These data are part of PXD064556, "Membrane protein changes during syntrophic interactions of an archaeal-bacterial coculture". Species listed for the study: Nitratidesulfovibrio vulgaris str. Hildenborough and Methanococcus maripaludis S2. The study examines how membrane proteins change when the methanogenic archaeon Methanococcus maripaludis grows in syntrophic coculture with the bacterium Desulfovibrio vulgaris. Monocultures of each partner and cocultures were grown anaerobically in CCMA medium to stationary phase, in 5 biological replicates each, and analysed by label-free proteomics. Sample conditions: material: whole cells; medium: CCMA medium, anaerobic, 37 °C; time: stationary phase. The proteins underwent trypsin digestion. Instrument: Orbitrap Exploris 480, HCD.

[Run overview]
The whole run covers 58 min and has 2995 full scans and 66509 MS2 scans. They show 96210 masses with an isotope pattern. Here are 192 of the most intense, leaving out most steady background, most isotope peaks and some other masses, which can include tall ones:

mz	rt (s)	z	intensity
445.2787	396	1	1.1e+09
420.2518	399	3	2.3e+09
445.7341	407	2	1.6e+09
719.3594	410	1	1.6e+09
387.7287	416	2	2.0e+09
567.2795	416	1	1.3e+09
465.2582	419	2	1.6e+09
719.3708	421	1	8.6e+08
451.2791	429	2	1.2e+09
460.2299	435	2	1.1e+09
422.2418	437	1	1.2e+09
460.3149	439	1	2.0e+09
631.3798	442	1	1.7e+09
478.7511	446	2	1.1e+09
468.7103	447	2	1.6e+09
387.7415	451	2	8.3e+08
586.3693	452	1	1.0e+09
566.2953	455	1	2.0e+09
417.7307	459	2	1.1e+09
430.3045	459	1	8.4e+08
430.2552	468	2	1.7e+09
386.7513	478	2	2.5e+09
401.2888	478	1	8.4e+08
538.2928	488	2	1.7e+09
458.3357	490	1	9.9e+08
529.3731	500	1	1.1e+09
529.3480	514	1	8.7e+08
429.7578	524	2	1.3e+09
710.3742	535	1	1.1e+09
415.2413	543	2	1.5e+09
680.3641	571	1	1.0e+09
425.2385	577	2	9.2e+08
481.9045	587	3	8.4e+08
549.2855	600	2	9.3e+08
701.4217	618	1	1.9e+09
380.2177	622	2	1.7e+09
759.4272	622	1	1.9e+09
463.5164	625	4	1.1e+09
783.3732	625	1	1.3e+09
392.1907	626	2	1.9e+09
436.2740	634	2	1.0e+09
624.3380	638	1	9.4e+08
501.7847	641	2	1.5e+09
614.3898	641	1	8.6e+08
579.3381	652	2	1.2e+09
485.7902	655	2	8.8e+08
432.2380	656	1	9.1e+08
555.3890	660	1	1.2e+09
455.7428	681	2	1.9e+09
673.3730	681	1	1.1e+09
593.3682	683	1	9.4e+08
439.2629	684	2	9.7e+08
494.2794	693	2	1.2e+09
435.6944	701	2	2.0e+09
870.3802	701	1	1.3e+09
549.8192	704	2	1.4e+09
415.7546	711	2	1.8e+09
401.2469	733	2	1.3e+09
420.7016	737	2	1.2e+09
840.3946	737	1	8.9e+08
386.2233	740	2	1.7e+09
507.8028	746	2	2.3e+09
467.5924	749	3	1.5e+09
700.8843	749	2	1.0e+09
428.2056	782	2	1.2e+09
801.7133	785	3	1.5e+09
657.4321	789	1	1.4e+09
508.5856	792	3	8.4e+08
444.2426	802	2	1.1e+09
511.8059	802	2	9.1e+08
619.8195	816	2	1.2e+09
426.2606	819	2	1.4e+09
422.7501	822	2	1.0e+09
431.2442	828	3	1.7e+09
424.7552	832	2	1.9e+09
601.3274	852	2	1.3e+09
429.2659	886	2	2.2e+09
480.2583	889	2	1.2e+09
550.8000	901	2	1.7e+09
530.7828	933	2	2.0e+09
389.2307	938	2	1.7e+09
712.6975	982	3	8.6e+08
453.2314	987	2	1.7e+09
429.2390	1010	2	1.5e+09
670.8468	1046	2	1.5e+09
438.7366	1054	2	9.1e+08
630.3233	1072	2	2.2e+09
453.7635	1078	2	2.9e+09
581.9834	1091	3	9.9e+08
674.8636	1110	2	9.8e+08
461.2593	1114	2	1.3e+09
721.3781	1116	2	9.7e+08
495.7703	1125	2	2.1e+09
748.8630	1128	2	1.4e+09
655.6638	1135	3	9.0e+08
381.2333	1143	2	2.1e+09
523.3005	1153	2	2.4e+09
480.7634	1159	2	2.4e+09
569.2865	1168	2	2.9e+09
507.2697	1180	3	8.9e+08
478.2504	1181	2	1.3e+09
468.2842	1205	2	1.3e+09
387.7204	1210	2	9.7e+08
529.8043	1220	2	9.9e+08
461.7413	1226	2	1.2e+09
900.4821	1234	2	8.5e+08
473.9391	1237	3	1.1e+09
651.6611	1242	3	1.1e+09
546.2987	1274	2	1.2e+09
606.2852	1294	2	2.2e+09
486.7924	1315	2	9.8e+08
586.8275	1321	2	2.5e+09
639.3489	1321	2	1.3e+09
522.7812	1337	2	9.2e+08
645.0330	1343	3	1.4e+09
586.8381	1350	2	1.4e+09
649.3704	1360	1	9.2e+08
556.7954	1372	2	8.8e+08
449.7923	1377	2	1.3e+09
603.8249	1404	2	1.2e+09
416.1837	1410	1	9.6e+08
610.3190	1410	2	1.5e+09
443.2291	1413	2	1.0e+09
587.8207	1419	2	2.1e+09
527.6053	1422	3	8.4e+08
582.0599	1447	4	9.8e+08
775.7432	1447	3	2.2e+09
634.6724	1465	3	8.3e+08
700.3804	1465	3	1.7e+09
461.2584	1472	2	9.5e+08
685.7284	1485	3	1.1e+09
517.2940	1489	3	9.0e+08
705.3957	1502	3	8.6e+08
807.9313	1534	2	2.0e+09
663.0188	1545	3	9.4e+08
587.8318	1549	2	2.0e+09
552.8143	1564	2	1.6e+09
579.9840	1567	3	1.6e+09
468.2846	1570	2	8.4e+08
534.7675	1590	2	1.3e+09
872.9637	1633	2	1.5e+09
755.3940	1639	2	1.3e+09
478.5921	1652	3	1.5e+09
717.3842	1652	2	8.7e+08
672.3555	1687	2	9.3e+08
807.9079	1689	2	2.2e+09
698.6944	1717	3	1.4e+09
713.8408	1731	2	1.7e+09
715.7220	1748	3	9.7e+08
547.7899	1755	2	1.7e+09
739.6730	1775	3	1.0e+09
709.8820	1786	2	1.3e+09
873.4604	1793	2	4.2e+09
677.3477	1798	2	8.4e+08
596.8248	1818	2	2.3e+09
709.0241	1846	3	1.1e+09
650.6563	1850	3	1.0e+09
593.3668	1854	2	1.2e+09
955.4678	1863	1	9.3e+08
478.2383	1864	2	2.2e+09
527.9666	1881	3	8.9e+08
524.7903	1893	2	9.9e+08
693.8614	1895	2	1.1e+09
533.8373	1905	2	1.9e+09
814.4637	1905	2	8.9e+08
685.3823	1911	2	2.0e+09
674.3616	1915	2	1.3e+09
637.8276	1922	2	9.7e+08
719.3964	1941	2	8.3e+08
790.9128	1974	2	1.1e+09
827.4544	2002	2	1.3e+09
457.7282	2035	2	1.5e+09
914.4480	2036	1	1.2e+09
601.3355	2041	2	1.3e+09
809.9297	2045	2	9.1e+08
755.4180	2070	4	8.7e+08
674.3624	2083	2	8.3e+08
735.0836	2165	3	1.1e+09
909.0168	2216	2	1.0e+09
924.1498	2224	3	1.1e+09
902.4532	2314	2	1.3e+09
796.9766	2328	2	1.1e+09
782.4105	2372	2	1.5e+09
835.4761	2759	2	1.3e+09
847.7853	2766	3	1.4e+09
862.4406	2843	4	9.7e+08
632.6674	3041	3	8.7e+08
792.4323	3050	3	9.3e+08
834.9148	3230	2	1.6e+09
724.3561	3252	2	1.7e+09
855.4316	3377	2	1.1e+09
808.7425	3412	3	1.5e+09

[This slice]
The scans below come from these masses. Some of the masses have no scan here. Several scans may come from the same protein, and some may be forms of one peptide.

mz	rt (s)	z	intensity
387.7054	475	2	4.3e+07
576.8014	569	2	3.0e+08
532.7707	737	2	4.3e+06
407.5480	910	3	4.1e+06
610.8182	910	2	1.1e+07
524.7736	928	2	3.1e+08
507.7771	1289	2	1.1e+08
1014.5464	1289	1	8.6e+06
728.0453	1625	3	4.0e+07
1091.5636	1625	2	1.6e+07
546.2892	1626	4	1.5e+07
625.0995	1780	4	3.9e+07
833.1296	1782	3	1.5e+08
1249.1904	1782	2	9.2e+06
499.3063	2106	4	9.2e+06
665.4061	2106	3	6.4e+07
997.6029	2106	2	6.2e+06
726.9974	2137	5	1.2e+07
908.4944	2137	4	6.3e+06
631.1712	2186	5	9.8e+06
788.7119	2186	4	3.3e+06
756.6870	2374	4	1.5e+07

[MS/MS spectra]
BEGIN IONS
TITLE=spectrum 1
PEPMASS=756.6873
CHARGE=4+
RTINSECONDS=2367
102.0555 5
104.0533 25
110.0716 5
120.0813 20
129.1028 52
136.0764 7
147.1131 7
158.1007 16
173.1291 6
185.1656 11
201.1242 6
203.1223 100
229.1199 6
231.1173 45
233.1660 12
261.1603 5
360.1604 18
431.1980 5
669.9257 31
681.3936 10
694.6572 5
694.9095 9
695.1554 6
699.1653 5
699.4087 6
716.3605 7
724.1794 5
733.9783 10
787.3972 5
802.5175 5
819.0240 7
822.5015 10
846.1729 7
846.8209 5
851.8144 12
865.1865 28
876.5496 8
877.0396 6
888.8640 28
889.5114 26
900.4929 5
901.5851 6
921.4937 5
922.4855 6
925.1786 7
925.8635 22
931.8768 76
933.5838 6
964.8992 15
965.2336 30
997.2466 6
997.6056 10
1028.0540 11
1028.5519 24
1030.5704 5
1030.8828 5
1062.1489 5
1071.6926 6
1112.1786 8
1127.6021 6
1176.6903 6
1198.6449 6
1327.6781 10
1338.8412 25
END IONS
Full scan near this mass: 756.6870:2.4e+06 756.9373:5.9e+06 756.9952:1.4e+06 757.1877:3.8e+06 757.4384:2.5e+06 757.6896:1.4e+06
Assignments:
147.1131 y1 +K
802.5175 y7
901.5851 y8 +V
1071.6926 y10 +GL
1338.8412 y13 +PGL
669.9257 y13(2+)
733.9783 y14(2+) +K
819.0240 y16(2+) +AV
876.5496 y17(2+) +D
997.6056 y19(2+) +EI
1112.1786 y21(2+) +TK
1176.6903 y22(2+) +E
822.5015 y23(3+) +L
846.1729 y24(3+) +A
865.1865 y25(3+) +G
888.8640 y26(3+) +A
931.8768 y27(3+) +E
964.8992 y28(3+) +V
231.1173 b2 +MV
360.1604 b3 +E
431.1980 b4 +A
129.1028 y1-18
203.1223 a2
201.1242 internal-VE-28
229.1199 internal-VE
102.0555 imm(E)
104.0533 imm(M)
965.2336 y28(3+) iso1
Peptide: MVEAGALETKEIDAVKPGLGLVEKLALTK - 0.99

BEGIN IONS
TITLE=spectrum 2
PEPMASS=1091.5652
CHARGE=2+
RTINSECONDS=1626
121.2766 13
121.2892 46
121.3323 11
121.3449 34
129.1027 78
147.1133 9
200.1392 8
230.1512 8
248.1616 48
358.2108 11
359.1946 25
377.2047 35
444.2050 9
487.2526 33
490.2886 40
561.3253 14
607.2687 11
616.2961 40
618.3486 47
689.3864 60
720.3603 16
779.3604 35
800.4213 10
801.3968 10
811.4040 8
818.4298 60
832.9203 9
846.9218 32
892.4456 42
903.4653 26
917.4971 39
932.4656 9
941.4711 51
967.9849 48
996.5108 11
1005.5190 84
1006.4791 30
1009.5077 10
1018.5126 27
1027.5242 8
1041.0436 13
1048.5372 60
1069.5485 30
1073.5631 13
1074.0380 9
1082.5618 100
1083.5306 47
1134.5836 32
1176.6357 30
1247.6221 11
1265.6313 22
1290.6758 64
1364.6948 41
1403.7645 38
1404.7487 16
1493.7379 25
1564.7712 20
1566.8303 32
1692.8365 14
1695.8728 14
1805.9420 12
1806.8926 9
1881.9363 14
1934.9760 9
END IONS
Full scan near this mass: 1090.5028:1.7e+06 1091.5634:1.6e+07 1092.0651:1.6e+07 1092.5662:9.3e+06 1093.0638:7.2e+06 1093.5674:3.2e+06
Assignments:
147.1133 y1 +K
248.1616 y2 +T
377.2047 y3 +E
490.2886 y4 +L
561.3253 y5 +A
618.3486 y6 +G
689.3864 y7 +A
818.4298 y8 +E
917.4971 y9 +V
1048.5372 y10 +M
1176.6357 y11 +K
1290.6758 y12 +N
1403.7645 y13 +L
1566.8303 y14 +Y
1695.8728 y15 +E
1881.9363 y17 +GE
941.4711 y17(2+)
1005.5190 y18(2+) +K
1041.0436 y19(2+) +A
358.2108 b4
487.2526 b5 +E
616.2961 b6 +E
779.3604 b7 +Y
892.4456 b8 +L
1134.5836 b10 +NK
1265.6313 b11 +M
1364.6948 b12 +V
1493.7379 b13 +E
1564.7712 b14 +A
811.4040 b15(2+) +G
1692.8365 b16 +A
846.9218 b16(2+)
903.4653 b17(2+) +L
1934.9760 b18 +E
967.9849 b18(2+)
1018.5126 b19(2+) +T
129.1027 y1-18
230.1512 y2-18
359.1946 y3-18
800.4213 y8-18
801.3968 y8-17
1806.8926 y16-18
932.4656 y17-18(2+)
996.5108 y18-18(2+)
1247.6221 b11-18
1009.5077 b19-18(2+)
1082.5618 parent-18(2+)
200.1392 internal-AK
Peptide: TAKGEEYLNKMVEAGALETK - 0.50; TAKGEEYLNKMVEAGAIETK - 0.50
The I/L forms fit the peaks equally well.

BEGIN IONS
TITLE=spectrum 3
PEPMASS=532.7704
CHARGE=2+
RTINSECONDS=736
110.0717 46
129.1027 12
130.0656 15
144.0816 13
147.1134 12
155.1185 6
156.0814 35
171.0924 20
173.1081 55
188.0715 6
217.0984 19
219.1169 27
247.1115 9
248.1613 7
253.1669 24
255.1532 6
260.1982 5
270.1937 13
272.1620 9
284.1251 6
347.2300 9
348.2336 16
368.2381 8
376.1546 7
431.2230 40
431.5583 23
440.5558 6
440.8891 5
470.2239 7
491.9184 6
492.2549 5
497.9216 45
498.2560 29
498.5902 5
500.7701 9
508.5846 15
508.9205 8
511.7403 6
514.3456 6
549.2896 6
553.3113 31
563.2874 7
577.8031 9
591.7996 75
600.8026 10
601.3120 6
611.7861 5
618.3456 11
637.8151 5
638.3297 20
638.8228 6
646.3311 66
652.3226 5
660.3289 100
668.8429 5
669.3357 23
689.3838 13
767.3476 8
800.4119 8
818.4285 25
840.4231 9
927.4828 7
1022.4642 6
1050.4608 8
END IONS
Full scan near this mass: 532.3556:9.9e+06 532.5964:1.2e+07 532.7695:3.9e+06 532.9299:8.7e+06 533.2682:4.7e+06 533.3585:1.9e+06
Assignments:
147.1134 y1 +K
248.1613 y2 +T
618.3456 y6
689.3838 y7 +A
818.4285 y8 +E
247.1115 b2 +M[Oxidation]V
376.1546 b3 +E
129.1027 y1-18
272.1620 y5-18(2+)
800.4119 y8-18
219.1169 a2
500.7701 parent-64(2+)
Peptide: M[Oxidation]VEAGALETK - 0.45; M[Oxidation]VEAGAIETK - 0.45
The I/L forms fit the peaks equally well.

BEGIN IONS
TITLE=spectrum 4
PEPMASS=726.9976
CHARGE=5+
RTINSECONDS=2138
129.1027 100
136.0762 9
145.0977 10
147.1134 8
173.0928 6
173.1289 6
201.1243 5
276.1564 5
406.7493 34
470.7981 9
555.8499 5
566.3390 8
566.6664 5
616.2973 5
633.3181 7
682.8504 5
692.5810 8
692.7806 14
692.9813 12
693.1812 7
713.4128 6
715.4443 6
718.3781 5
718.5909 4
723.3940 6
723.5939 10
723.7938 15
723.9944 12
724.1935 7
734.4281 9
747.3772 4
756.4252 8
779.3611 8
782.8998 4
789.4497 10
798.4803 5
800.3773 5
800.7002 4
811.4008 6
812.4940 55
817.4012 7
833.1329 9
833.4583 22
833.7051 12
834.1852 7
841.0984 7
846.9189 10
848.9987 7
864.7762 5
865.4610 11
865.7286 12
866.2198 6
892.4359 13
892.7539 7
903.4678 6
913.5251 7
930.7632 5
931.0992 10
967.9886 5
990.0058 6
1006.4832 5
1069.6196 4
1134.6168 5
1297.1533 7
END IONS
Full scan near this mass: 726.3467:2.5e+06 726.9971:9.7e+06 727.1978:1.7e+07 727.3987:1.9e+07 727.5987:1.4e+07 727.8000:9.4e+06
Assignments:
147.1134 y1 +K
276.1564 y2 +E
715.4443 y7
812.4940 y8 +P
406.7493 y8(2+)
470.7981 y9(2+) +K
555.8499 y11(2+) +AV
734.4281 y14(2+) +EID
798.4803 y15(2+) +K
848.9987 y16(2+) +T
566.3390 y16(3+)
913.5251 y17(2+) +E
1069.6196 y21(2+)
713.4128 y21(3+)
756.4252 y22(3+) +E
789.4497 y23(3+) +V
833.1329 y24(3+) +M
692.5810 y32(5+)
173.0928 b2 +TA
616.2973 b6
779.3611 b7 +Y
892.4359 b8 +L
1006.4832 b9 +N
633.3181 b11(2+) +KM
682.8504 b12(2+) +V
747.3772 b13(2+) +E
782.8998 b14(2+) +A
811.4008 b15(2+) +G
846.9189 b16(2+) +A
903.4678 b17(2+) +L
967.9886 b18(2+) +E
841.0984 b23(3+)
864.7762 b24(3+) +A
129.1027 y1-18
145.0977 a2
723.3940 parent-18(5+)
723.5939 parent-17(5+)
136.0762 imm(Y)
692.7806 y32(5+) iso1
692.9813 y32(5+) iso2
693.1812 y32(5+) iso3
723.7938 parent-17(5+) iso1
723.9944 parent-17(5+) iso2
724.1935 parent-17(5+) iso3
Peptide: TAKGEEYLNKMVEAGALETKEIDAVKPGLGLVEK - 0.99

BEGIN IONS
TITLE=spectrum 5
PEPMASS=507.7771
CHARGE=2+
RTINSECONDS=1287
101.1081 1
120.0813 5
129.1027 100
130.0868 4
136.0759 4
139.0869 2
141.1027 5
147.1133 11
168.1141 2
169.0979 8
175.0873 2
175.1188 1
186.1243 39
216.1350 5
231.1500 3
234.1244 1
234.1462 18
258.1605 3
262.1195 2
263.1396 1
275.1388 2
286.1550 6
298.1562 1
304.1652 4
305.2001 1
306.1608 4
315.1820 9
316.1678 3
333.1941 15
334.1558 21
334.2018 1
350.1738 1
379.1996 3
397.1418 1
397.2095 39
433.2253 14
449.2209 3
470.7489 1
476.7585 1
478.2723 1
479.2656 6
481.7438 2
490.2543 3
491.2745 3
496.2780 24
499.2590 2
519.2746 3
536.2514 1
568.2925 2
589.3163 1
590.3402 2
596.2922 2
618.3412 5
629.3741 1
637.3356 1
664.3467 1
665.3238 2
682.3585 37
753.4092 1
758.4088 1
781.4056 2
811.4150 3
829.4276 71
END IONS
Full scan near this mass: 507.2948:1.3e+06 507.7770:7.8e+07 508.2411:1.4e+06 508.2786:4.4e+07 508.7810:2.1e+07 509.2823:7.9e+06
Assignments:
147.1133 y1 +K
234.1462 y2 +S
397.2095 y3 +Y
496.2780 y4 +V
682.3585 y5 +W
829.4276 y6 +F
479.2656 y7(2+) +K
186.1243 b2 +GK
333.1941 b3 +F
519.2746 b4 +W
618.3412 b5 +V
781.4056 b6 +Y
129.1027 y1-18
130.0868 y1-17
216.1350 y2-18
379.1996 y3-18
478.2723 y4-18
664.3467 y5-18
811.4150 y6-18
470.7489 y7-17(2+)
168.1141 b2-18
169.0979 b2-17
315.1820 b3-18
316.1678 b3-17
305.2001 a3
491.2745 a4
753.4092 a6
499.2590 parent-17(2+)
258.1605 internal-WV-28
263.1396 internal-VY
286.1550 internal-WV
306.1608 internal-FW-28
334.1558 internal-FW
350.1738 internal-VYS
433.2253 internal-FWV
449.2209 internal-WVY
536.2514 internal-WVYS
596.2922 internal-FWVY
101.1081 imm(K)
120.0813 imm(F)
136.0759 imm(Y)
Peptide: GKFWVYSK - 0.99

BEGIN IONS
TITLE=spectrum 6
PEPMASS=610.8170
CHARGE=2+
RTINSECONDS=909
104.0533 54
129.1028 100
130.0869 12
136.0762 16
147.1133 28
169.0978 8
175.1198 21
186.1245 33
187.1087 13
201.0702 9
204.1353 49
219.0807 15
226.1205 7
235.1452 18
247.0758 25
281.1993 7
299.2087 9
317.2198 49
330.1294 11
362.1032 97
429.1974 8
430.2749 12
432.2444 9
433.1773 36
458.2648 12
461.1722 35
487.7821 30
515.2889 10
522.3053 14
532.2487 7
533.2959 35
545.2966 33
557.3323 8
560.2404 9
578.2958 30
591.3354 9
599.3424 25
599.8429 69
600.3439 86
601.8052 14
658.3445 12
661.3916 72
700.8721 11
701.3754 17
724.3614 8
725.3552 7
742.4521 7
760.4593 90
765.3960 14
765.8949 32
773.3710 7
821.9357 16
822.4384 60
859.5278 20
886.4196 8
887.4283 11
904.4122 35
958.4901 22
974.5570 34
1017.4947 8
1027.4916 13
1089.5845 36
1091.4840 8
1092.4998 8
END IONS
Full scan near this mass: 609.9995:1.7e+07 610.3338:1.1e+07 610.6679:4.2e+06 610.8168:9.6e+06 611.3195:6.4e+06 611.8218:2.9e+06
Assignments:
147.1133 y1 +K
204.1353 y2 +G
317.2198 y3 +I
432.2444 y4 +D
533.2959 y5 +T
661.3916 y6 +K
760.4593 y7 +V
859.5278 y8 +V
974.5570 y9 +D
487.7821 y9(2+)
1089.5845 y10 +D
545.2966 y10(2+)
247.0758 b2 +MD
362.1032 b3 +D
461.1722 b4 +V
560.2404 b5 +V
904.4122 b8 +KTD
1017.4947 b9 +I
129.1028 y1-18
130.0869 y1-17
187.1087 y2-17
299.2087 y3-18
515.2889 y5-18
742.4521 y7-18
219.0807 a2
433.1773 a4
532.2487 a5
601.8052 parent-18(2+)
330.1294 internal-DDV
429.1974 internal-DDVV
458.2648 internal-KTDI
104.0533 imm(M)
Peptide: MDDVVKTDIGK - 0.99
Likely interfering peptide: KGM[Oxidation]YSDYALR/2 at m/z 610.30, with y1 175.1198, b2 186.1245, y4 522.3053, y6 724.3614, y7 887.4283, y9 1091.4840

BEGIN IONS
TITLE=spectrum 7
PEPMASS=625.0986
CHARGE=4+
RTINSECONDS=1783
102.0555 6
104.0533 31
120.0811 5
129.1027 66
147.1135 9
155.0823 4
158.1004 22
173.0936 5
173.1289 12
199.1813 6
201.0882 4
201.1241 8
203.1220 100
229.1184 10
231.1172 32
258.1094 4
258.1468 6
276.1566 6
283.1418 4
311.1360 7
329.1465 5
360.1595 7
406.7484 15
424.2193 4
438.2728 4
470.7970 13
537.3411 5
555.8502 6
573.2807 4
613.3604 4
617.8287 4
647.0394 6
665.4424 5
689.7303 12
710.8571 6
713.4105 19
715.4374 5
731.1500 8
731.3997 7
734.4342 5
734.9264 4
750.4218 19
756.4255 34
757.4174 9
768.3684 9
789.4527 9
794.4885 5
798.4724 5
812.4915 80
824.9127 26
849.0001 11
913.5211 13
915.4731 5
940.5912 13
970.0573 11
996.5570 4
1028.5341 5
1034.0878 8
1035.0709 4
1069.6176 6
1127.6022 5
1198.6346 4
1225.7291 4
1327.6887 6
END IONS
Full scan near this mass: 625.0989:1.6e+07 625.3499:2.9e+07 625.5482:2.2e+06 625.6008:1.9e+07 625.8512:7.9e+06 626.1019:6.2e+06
Against scan 1, the neutral mass is about 526.35 Da lighter. Recurring here: that scan's b2, b3 and y1. Shifted by that mass, divided by the ion's charge: that scan's y7 to 276.1566 (y2 here), y13 to 812.4915 (y8 here), y13(2+) to 406.7484 (y8(2+) here), y14(2+) to 470.7970 (y9(2+) here), y16(2+) to 555.8502 (y11(2+) here).
Assignments:
147.1135 y1 +K
276.1566 y2 +E
715.4374 y7
812.4915 y8 +P
406.7484 y8(2+)
940.5912 y9 +K
470.7970 y9(2+)
555.8502 y11(2+) +AV
1225.7291 y12 +D
613.3604 y12(2+)
734.4342 y14(2+) +EI
798.4724 y15(2+) +K
849.0001 y16(2+) +T
913.5211 y17(2+) +E
970.0573 y18(2+) +L
647.0394 y18(3+)
1034.0878 y20(2+) +GA
689.7303 y20(3+)
1069.6176 y21(2+) +A
713.4105 y21(3+)
756.4255 y22(3+) +E
789.4527 y23(3+) +V
231.1172 b2 +MV
360.1595 b3 +E
129.1027 y1-18
258.1468 y2-18
794.4885 y8-18
203.1220 a2
155.0823 internal-PG
173.0936 internal-EA-28
201.0882 internal-EA
201.1241 internal-VE-28
229.1184 internal-VE
258.1094 internal-EAG
329.1465 internal-EAGA
438.2728 internal-PGLGL
537.3411 internal-PGLGLV
102.0555 imm(E)
104.0533 imm(M)
Peptide: MVEAGALETKEIDAVKPGLGLVEK - 0.99

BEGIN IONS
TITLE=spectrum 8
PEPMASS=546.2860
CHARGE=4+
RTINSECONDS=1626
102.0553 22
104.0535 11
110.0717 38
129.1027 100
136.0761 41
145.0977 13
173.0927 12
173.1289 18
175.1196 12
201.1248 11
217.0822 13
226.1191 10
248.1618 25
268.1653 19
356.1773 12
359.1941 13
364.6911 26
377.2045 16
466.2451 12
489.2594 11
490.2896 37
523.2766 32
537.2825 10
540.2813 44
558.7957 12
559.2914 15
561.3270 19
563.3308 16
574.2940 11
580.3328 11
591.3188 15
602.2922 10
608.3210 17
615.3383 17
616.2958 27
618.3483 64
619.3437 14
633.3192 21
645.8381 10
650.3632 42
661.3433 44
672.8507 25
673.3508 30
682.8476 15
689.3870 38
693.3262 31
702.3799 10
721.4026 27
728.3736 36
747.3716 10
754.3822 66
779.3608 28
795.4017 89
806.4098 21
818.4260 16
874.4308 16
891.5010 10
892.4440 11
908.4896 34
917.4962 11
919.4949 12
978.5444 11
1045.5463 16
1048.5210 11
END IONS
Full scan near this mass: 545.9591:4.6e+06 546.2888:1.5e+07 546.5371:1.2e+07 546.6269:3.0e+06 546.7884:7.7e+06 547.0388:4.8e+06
Assignments:
248.1618 y2 +TK
377.2045 y3 +E
490.2896 y4 +L
561.3270 y5 +A
618.3483 y6 +G
689.3870 y7 +A
818.4260 y8 +E
917.4962 y9 +V
645.8381 y12(2+) +NKM
702.3799 y13(2+) +L
173.0927 b2 +TA
616.2958 b6
779.3608 b7 +Y
892.4440 b8 +L
633.3192 b11(2+) +NKM
682.8476 b12(2+) +V
747.3716 b13(2+) +E
129.1027 y1-18
359.1941 y3-18
874.4308 b8-18
558.7957 b10-18(2+)
145.0977 a2
102.0553 imm(E)
104.0535 imm(M)
136.0761 imm(Y)
Peptide: TAKGEEYLNKMVEAGALETK - 0.50; TAKGEEYLNKMVEAGAIETK - 0.50
The I/L forms fit the peaks equally well.

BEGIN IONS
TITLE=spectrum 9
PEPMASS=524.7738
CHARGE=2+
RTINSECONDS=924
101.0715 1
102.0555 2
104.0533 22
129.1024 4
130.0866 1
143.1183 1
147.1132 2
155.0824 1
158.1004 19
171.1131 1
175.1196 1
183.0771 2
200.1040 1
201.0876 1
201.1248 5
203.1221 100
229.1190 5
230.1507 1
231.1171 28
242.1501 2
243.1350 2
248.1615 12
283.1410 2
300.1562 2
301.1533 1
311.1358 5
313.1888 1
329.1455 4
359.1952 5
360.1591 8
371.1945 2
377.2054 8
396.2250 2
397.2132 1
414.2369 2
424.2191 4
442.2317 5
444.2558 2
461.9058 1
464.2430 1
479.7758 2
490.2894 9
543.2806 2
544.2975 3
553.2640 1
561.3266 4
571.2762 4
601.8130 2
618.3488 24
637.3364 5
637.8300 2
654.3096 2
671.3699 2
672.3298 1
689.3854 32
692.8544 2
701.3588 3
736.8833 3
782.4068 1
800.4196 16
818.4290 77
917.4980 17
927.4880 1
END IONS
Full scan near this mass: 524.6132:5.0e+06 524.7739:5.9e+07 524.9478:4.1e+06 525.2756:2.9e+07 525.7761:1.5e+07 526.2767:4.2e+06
Assignments:
147.1132 y1 +K
248.1615 y2 +T
377.2054 y3 +E
490.2894 y4 +L
561.3266 y5 +A
618.3488 y6 +G
689.3854 y7 +A
818.4290 y8 +E
917.4980 y9 +V
231.1171 b2 +MV
360.1591 b3 +E
129.1024 y1-18
130.0866 y1-17
230.1507 y2-18
359.1952 y3-18
544.2975 y5-17
671.3699 y7-18
800.4196 y8-18
203.1221 a2
183.0771 internal-EA-18
200.1040 internal-AGA
201.0876 internal-EA
201.1248 internal-VE-28
229.1190 internal-VE
242.1501 internal-GAL
243.1350 internal-LE
300.1562 internal-VEA
313.1888 internal-AGAL
329.1455 internal-EAGA
371.1945 internal-GALE
102.0555 imm(E)
104.0533 imm(M)
Peptide: MVEAGALETK - 0.50; MVEAGAIETK - 0.50
The I/L forms fit the peaks equally well.

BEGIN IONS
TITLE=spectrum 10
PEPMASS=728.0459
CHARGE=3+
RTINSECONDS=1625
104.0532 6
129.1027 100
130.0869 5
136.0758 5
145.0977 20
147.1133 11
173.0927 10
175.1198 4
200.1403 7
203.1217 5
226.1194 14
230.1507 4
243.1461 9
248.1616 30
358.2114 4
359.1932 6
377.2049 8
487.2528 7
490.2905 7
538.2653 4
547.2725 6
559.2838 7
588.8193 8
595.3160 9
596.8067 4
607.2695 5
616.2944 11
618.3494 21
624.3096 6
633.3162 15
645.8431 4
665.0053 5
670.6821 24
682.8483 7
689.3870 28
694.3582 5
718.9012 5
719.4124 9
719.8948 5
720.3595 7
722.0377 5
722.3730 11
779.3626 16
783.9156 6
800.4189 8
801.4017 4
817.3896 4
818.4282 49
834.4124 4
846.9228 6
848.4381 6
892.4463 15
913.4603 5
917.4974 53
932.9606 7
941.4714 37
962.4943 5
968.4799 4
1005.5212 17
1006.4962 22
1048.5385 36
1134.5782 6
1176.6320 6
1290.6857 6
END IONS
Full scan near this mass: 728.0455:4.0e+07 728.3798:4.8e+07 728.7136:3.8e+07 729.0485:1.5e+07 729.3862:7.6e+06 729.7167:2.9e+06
Assignments:
147.1133 y1 +K
248.1616 y2 +T
377.2049 y3 +E
490.2905 y4 +L
618.3494 y6 +GA
689.3870 y7 +A
818.4282 y8 +E
917.4974 y9 +V
1048.5385 y10 +M
1176.6320 y11 +K
588.8193 y11(2+)
1290.6857 y12 +N
645.8431 y12(2+)
783.9156 y14(2+) +YL
848.4381 y15(2+) +E
941.4714 y17(2+) +GE
1005.5212 y18(2+) +K
670.6821 y18(3+)
694.3582 y19(3+) +A
173.0927 b2 +TA
358.2114 b4 +KG
487.2528 b5 +E
616.2944 b6 +E
779.3626 b7 +Y
892.4463 b8 +L
1006.4962 b9 +N
1134.5782 b10 +K
633.3162 b11(2+) +M
682.8483 b12(2+) +V
846.9228 b16(2+)
129.1027 y1-18
130.0869 y1-17
230.1507 y2-18
359.1932 y3-18
800.4189 y8-18
801.4017 y8-17
932.9606 y17-17(2+)
559.2838 b10-17(2+)
624.3096 b11-18(2+)
145.0977 a2
722.0377 parent-18(3+)
722.3730 parent-17(3+)
200.1403 internal-AK
243.1461 internal-NK
104.0532 imm(M)
136.0758 imm(Y)
Peptide: TAKGEEYLNKMVEAGALETK - 0.50; TAKGEEYLNKMVEAGAIETK - 0.50
The I/L forms fit the peaks equally well.

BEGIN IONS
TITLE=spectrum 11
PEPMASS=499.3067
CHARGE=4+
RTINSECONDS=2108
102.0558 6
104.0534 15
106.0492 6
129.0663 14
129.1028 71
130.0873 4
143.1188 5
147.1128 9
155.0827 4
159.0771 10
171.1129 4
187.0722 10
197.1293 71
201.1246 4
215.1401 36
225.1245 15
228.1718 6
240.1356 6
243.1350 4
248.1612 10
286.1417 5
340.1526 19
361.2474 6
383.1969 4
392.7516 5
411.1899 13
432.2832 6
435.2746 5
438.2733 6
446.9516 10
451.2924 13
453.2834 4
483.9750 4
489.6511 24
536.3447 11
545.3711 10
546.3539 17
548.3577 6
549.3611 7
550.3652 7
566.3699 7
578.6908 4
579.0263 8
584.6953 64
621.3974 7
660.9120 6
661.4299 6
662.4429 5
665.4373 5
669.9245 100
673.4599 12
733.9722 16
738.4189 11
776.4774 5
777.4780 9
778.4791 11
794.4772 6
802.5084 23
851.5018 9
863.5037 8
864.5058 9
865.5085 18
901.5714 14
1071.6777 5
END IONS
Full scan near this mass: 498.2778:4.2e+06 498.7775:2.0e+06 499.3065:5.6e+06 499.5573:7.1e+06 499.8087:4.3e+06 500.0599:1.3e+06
Relative to scan 1, this peptide measures about 1029.52 Da lighter. The peaks in common include that scan's y1, y7, y8, y10, y13(2+) and y14(2+).
Assignments:
147.1128 y1 +K
248.1612 y2 +T
361.2474 y3 +L
432.2832 y4 +A
545.3711 y5 +L
673.4599 y6 +K
802.5084 y7 +E
901.5714 y8 +V
451.2924 y8(2+)
1071.6777 y10 +GL
536.3447 y10(2+)
621.3974 y12(2+) +GL
669.9245 y13(2+) +P
446.9516 y13(3+)
733.9722 y14(2+) +K
489.6511 y14(3+)
546.3539 y16(3+) +AV
584.6953 y17(3+) +D
243.1350 b2 +EI
129.1028 y1-18
130.0873 y1-17
392.7516 y7-18(2+)
660.9120 y13-18(2+)
225.1245 b2-18
340.1526 b3-18
411.1899 b4-18
865.5085 b17-17(2+)
102.0558 a1
215.1401 a2
143.1188 internal-AV-28
155.0827 internal-PG
159.0771 internal-DA-28
171.1129 internal-AV
187.0722 internal-DA
228.1718 internal-VK
286.1417 internal-DAV
438.2733 internal-PGLGL
Peptide: EIDAVKPGLGLVEKLALTK - 0.99

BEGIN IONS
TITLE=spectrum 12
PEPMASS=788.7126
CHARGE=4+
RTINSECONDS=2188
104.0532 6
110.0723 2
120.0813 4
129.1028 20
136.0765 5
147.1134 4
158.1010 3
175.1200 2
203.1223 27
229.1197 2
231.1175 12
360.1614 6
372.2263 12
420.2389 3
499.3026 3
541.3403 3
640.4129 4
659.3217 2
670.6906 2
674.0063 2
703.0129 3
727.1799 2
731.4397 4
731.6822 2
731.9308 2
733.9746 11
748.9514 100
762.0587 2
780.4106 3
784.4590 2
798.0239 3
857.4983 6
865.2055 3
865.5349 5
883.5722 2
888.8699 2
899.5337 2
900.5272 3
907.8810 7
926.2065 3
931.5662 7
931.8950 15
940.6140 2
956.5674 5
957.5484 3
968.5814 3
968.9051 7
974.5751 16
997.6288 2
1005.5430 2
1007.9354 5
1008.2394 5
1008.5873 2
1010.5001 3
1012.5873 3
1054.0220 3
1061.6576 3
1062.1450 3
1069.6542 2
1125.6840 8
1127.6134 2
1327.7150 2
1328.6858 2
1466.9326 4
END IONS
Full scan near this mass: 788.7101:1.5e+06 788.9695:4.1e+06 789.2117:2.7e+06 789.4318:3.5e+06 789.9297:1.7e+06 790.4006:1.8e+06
Against scan 1, the neutral mass is about 128.10 Da heavier. Recurring here: scan 1's b2, b3 and y1. Shifted by that mass, divided by the ion's charge: that scan's y13 to 1466.9326 (y14 here), y13(2+) to 733.9746 (y14(2+) here), y14(2+) to 798.0239 (y15(2+) here), y19(2+) to 1061.6576 (y20(2+) here), y23(3+) to 865.2055 (y24(3+) here).
Assignments:
147.1134 y1 +K
1466.9326 y14
733.9746 y14(2+)
798.0239 y15(2+) +K
1061.6576 y20(2+)
1125.6840 y21(2+) +K
865.2055 y24(3+) +LET
888.8699 y25(3+) +A
907.8810 y26(3+) +G
931.5662 y27(3+) +A
974.5751 y28(3+) +E
231.1175 b2 +MV
360.1614 b3 +E
1005.5430 b20(2+)
670.6906 b20(3+)
926.2065 b27(3+)
129.1028 y1-18
203.1223 a2
784.4590 parent-17(4+)
104.0532 imm(M)
865.5349 y24(3+) iso1
931.8950 y27(3+) iso1
Peptide: MVEAGALETKEIDAVKPGLGLVEKLALTKK - 0.90

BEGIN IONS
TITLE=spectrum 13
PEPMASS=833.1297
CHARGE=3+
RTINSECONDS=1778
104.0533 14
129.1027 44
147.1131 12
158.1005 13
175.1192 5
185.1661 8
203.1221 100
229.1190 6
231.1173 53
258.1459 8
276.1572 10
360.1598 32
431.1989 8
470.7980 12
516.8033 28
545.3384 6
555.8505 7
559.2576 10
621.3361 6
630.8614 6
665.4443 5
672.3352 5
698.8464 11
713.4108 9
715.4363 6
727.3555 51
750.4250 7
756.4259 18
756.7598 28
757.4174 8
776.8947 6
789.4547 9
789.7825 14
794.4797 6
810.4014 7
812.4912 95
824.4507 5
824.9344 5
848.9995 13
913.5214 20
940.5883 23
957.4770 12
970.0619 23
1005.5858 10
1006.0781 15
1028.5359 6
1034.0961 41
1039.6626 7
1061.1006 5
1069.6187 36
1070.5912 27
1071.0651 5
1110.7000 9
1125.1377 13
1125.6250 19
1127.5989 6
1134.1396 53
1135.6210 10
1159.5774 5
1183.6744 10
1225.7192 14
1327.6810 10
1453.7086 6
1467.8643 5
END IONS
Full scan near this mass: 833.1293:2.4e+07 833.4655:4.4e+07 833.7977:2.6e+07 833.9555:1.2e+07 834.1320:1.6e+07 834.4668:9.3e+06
Same neutral mass as scan 7, at another charge and at about the same time. Shared peaks include that scan's y16(2+), y17(2+), y18(2+), y20(2+), y21(2+), y21(3+), y22(3+) and y23(3+).
Assignments:
147.1131 y1 +K
276.1572 y2 +E
545.3384 y5 +GLV
715.4363 y7 +GL
812.4912 y8 +P
940.5883 y9 +K
470.7980 y9(2+)
1039.6626 y10 +V
1110.7000 y11 +A
555.8505 y11(2+)
1225.7192 y12 +D
1467.8643 y14 +EI
848.9995 y16(2+) +TK
913.5214 y17(2+) +E
970.0619 y18(2+) +L
1005.5858 y19(2+) +A
1034.0961 y20(2+) +G
1069.6187 y21(2+) +A
713.4108 y21(3+)
1134.1396 y22(2+) +E
756.4259 y22(3+)
1183.6744 y23(2+) +V
789.4547 y23(3+)
231.1173 b2 +MV
360.1598 b3 +E
431.1989 b4 +A
559.2576 b6 +GA
672.3352 b7 +L
1159.5774 b11
129.1027 y1-18
258.1459 y2-18
794.4797 y8-18
1061.1006 y21-17(2+)
1125.1377 y22-18(2+)
1125.6250 y22-17(2+)
203.1221 a2
229.1190 internal-VE
104.0533 imm(M)
756.7598 y22(3+) iso1
789.7825 y23(3+) iso1
Peptide: MVEAGALETKEIDAVKPGLGLVEK - 0.99

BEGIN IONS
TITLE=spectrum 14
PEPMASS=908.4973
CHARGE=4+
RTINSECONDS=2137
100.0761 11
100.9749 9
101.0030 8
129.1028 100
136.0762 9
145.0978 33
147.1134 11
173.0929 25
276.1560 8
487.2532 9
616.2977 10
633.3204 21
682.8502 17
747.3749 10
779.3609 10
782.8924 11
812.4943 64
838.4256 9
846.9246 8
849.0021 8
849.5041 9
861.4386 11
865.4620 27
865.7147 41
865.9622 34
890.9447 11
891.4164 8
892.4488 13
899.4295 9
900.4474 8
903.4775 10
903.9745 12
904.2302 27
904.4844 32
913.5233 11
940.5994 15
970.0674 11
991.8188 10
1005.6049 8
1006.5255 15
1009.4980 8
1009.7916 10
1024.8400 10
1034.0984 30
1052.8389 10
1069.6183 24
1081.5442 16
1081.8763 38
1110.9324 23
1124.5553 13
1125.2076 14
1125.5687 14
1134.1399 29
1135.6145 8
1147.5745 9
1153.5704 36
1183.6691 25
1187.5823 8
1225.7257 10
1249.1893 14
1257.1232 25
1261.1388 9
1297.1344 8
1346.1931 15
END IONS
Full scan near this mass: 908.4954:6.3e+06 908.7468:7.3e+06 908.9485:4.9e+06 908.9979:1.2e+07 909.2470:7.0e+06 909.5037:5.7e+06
The same neutral mass as scan 4, at another charge and at about the same time. Shared peaks include scan 4's b14(2+), b16(2+), y1, y2, y8, y16(2+), y17(2+) and y21(2+).
Assignments:
147.1134 y1 +K
276.1560 y2 +E
812.4943 y8
940.5994 y9 +K
1225.7257 y12 +DAV
849.0021 y16(2+)
913.5233 y17(2+) +E
970.0674 y18(2+) +L
1034.0984 y20(2+) +GA
1069.6183 y21(2+) +A
1134.1399 y22(2+) +E
1183.6691 y23(2+) +V
1249.1893 y24(2+) +M
1110.9324 y31(3+)
173.0929 b2 +TA
487.2532 b5 +KGE
616.2977 b6 +E
779.3609 b7 +Y
892.4488 b8 +L
633.3204 b11(2+) +NKM
682.8502 b12(2+) +V
747.3749 b13(2+) +E
782.8924 b14(2+) +A
846.9246 b16(2+) +GA
1261.1388 b23(2+)
1346.1931 b25(2+) +AV
129.1028 y1-18
1009.4980 b19-18(2+)
145.0978 a2
904.2302 parent-17(4+)
136.0762 imm(Y)
849.5041 y16(2+) iso1
904.4844 parent-17(4+) iso1
Peptide: TAKGEEYLNKMVEAGALETKEIDAVKPGLGLVEK - 0.99

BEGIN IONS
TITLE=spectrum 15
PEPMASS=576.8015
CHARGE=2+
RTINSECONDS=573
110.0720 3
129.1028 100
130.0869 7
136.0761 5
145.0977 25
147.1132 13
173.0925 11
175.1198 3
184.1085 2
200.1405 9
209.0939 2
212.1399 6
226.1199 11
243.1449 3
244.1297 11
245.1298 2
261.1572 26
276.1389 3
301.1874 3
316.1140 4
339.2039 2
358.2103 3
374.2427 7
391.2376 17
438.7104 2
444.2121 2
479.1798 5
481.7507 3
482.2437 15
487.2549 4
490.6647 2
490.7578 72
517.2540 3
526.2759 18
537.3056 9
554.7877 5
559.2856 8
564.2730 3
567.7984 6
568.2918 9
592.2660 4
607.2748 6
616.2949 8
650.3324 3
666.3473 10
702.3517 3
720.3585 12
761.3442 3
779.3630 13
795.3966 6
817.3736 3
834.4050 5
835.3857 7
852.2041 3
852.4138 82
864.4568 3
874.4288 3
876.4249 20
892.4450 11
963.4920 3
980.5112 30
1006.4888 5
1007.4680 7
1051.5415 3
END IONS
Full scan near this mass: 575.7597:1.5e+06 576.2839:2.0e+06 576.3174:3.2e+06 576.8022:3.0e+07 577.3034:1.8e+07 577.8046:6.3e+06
Against scan 4, this peptide measures about 2478.36 Da lighter. Shared peaks include that scan's b2, b6, b7, b8, b9 and y1.
Assignments:
147.1132 y1 +K
261.1572 y2 +N
374.2427 y3 +L
537.3056 y4 +Y
666.3473 y5 +E
795.3966 y6 +E
852.4138 y7 +G
980.5112 y8 +K
490.7578 y8(2+)
1051.5415 y9 +A
526.2759 y9(2+)
173.0925 b2 +TA
301.1874 b3 +K
358.2103 b4 +G
487.2549 b5 +E
244.1297 b5(2+)
616.2949 b6 +E
779.3630 b7 +Y
892.4450 b8 +L
1006.4888 b9 +N
129.1028 y1-18
130.0869 y1-17
243.1449 y2-18
834.4050 y7-18
835.3857 y7-17
963.4920 y8-17
481.7507 y8-18(2+)
482.2437 y8-17(2+)
761.3442 b7-18
874.4288 b8-18
145.0977 a2
567.7984 parent-18(2+)
568.2918 parent-17(2+)
200.1405 internal-AK
316.1140 internal-GEE
444.2121 internal-KGEE
479.1798 internal-GEEY
136.0761 imm(Y)
Peptide: TAKGEEYLNK - 0.75; TAKGEEYINK - 0.25
The I/L forms fit the peaks equally well.

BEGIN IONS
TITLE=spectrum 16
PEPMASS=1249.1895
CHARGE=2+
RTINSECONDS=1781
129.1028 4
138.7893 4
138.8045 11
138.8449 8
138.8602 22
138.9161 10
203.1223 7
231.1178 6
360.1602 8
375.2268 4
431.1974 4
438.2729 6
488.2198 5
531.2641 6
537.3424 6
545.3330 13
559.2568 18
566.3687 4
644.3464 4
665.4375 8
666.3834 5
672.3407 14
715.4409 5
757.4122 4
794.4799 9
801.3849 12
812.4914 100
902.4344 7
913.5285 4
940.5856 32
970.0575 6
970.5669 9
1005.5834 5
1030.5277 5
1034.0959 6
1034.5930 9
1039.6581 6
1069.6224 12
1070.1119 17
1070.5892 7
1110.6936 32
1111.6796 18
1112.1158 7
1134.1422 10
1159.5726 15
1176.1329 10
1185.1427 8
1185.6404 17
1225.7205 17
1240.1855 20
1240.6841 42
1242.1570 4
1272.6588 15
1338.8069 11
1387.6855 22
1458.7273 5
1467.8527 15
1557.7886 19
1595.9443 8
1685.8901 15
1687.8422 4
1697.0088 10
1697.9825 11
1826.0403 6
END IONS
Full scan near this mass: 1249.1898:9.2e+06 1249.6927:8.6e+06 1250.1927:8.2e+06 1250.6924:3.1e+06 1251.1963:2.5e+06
The same neutral mass as scan 7, at another charge and at about the same time. Recurring here: that scan's y7, y8, y9, y12, y17(2+), y18(2+), y20(2+) and y21(2+).
Assignments:
375.2268 y3 +VEK
545.3330 y5 +GL
715.4409 y7 +GL
812.4914 y8 +P
940.5856 y9 +K
1039.6581 y10 +V
1110.6936 y11 +A
1225.7205 y12 +D
1338.8069 y13 +I
1467.8527 y14 +E
1595.9443 y15 +K
1697.0088 y16 +T
1826.0403 y17 +E
913.5285 y17(2+)
970.0575 y18(2+) +L
1005.5834 y19(2+) +A
1034.0959 y20(2+) +G
1069.6224 y21(2+) +A
1134.1422 y22(2+) +E
231.1178 b2 +MV
360.1602 b3 +E
431.1974 b4 +A
488.2198 b5 +G
559.2568 b6 +A
672.3407 b7 +L
801.3849 b8 +E
902.4344 b9 +T
1030.5277 b10 +K
1159.5726 b11 +E
1272.6588 b12 +I
1387.6855 b13 +D
1458.7273 b14 +A
1557.7886 b15 +V
1685.8901 b16 +K
1176.1329 b23(2+)
129.1028 y1-18
794.4799 y8-18
203.1223 a2
531.2641 a6
644.3464 a7
1240.1855 parent-18(2+)
1240.6841 parent-17(2+)
438.2729 internal-PGLGL
537.3424 internal-PGLGLV
970.5669 y18(2+) iso1
1034.5930 y20(2+) iso1
Peptide: MVEAGALETKEIDAVKPGLGLVEK - 0.99

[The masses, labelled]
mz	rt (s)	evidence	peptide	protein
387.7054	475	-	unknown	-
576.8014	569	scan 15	TAKGEEYLNK (I or L uncertain)	fruB
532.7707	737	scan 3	M[Oxidation]VEAGALETK (I or L uncertain)	fruB
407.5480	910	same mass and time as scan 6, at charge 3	MDDVVKTDIGK	fruB
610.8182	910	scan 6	MDDVVKTDIGK	fruB
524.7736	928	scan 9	MVEAGALETK (I or L uncertain)	fruB
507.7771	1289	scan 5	GKFWVYSK	fruB
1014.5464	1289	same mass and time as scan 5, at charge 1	GKFWVYSK	fruB
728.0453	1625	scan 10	TAKGEEYLNKMVEAGALETK (I or L uncertain)	fruB
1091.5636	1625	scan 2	TAKGEEYLNKMVEAGALETK (I or L uncertain)	fruB
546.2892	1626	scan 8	TAKGEEYLNKMVEAGALETK (I or L uncertain)	fruB
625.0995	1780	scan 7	MVEAGALETKEIDAVKPGLGLVEK	fruB
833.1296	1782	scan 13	MVEAGALETKEIDAVKPGLGLVEK	fruB
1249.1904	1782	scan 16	MVEAGALETKEIDAVKPGLGLVEK	fruB
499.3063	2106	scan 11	EIDAVKPGLGLVEKLALTK	fruB
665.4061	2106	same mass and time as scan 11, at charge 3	EIDAVKPGLGLVEKLALTK	fruB
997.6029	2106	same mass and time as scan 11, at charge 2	EIDAVKPGLGLVEKLALTK	fruB
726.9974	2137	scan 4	TAKGEEYLNKMVEAGALETKEIDAVKPGLGLVEK	fruB
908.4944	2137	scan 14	TAKGEEYLNKMVEAGALETKEIDAVKPGLGLVEK	fruB
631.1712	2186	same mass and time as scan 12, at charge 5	MVEAGALETKEIDAVKPGLGLVEKLALTKK	fruB
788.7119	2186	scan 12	MVEAGALETKEIDAVKPGLGLVEKLALTKK	fruB
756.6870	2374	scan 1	MVEAGALETKEIDAVKPGLGLVEKLALTK	fruB

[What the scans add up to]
- Scans 1, 2, 3, 4, 5, 6, 7, 8, 9, 10, 11, 12, 13, 14, 15 and 16: 10 peptides of Coenzyme F420 hydrogenase subunit beta (fruB, Q6LXG6, Methanococcus maripaludis). These scans cover residues 155-173 and 224-263 of its 282 residues.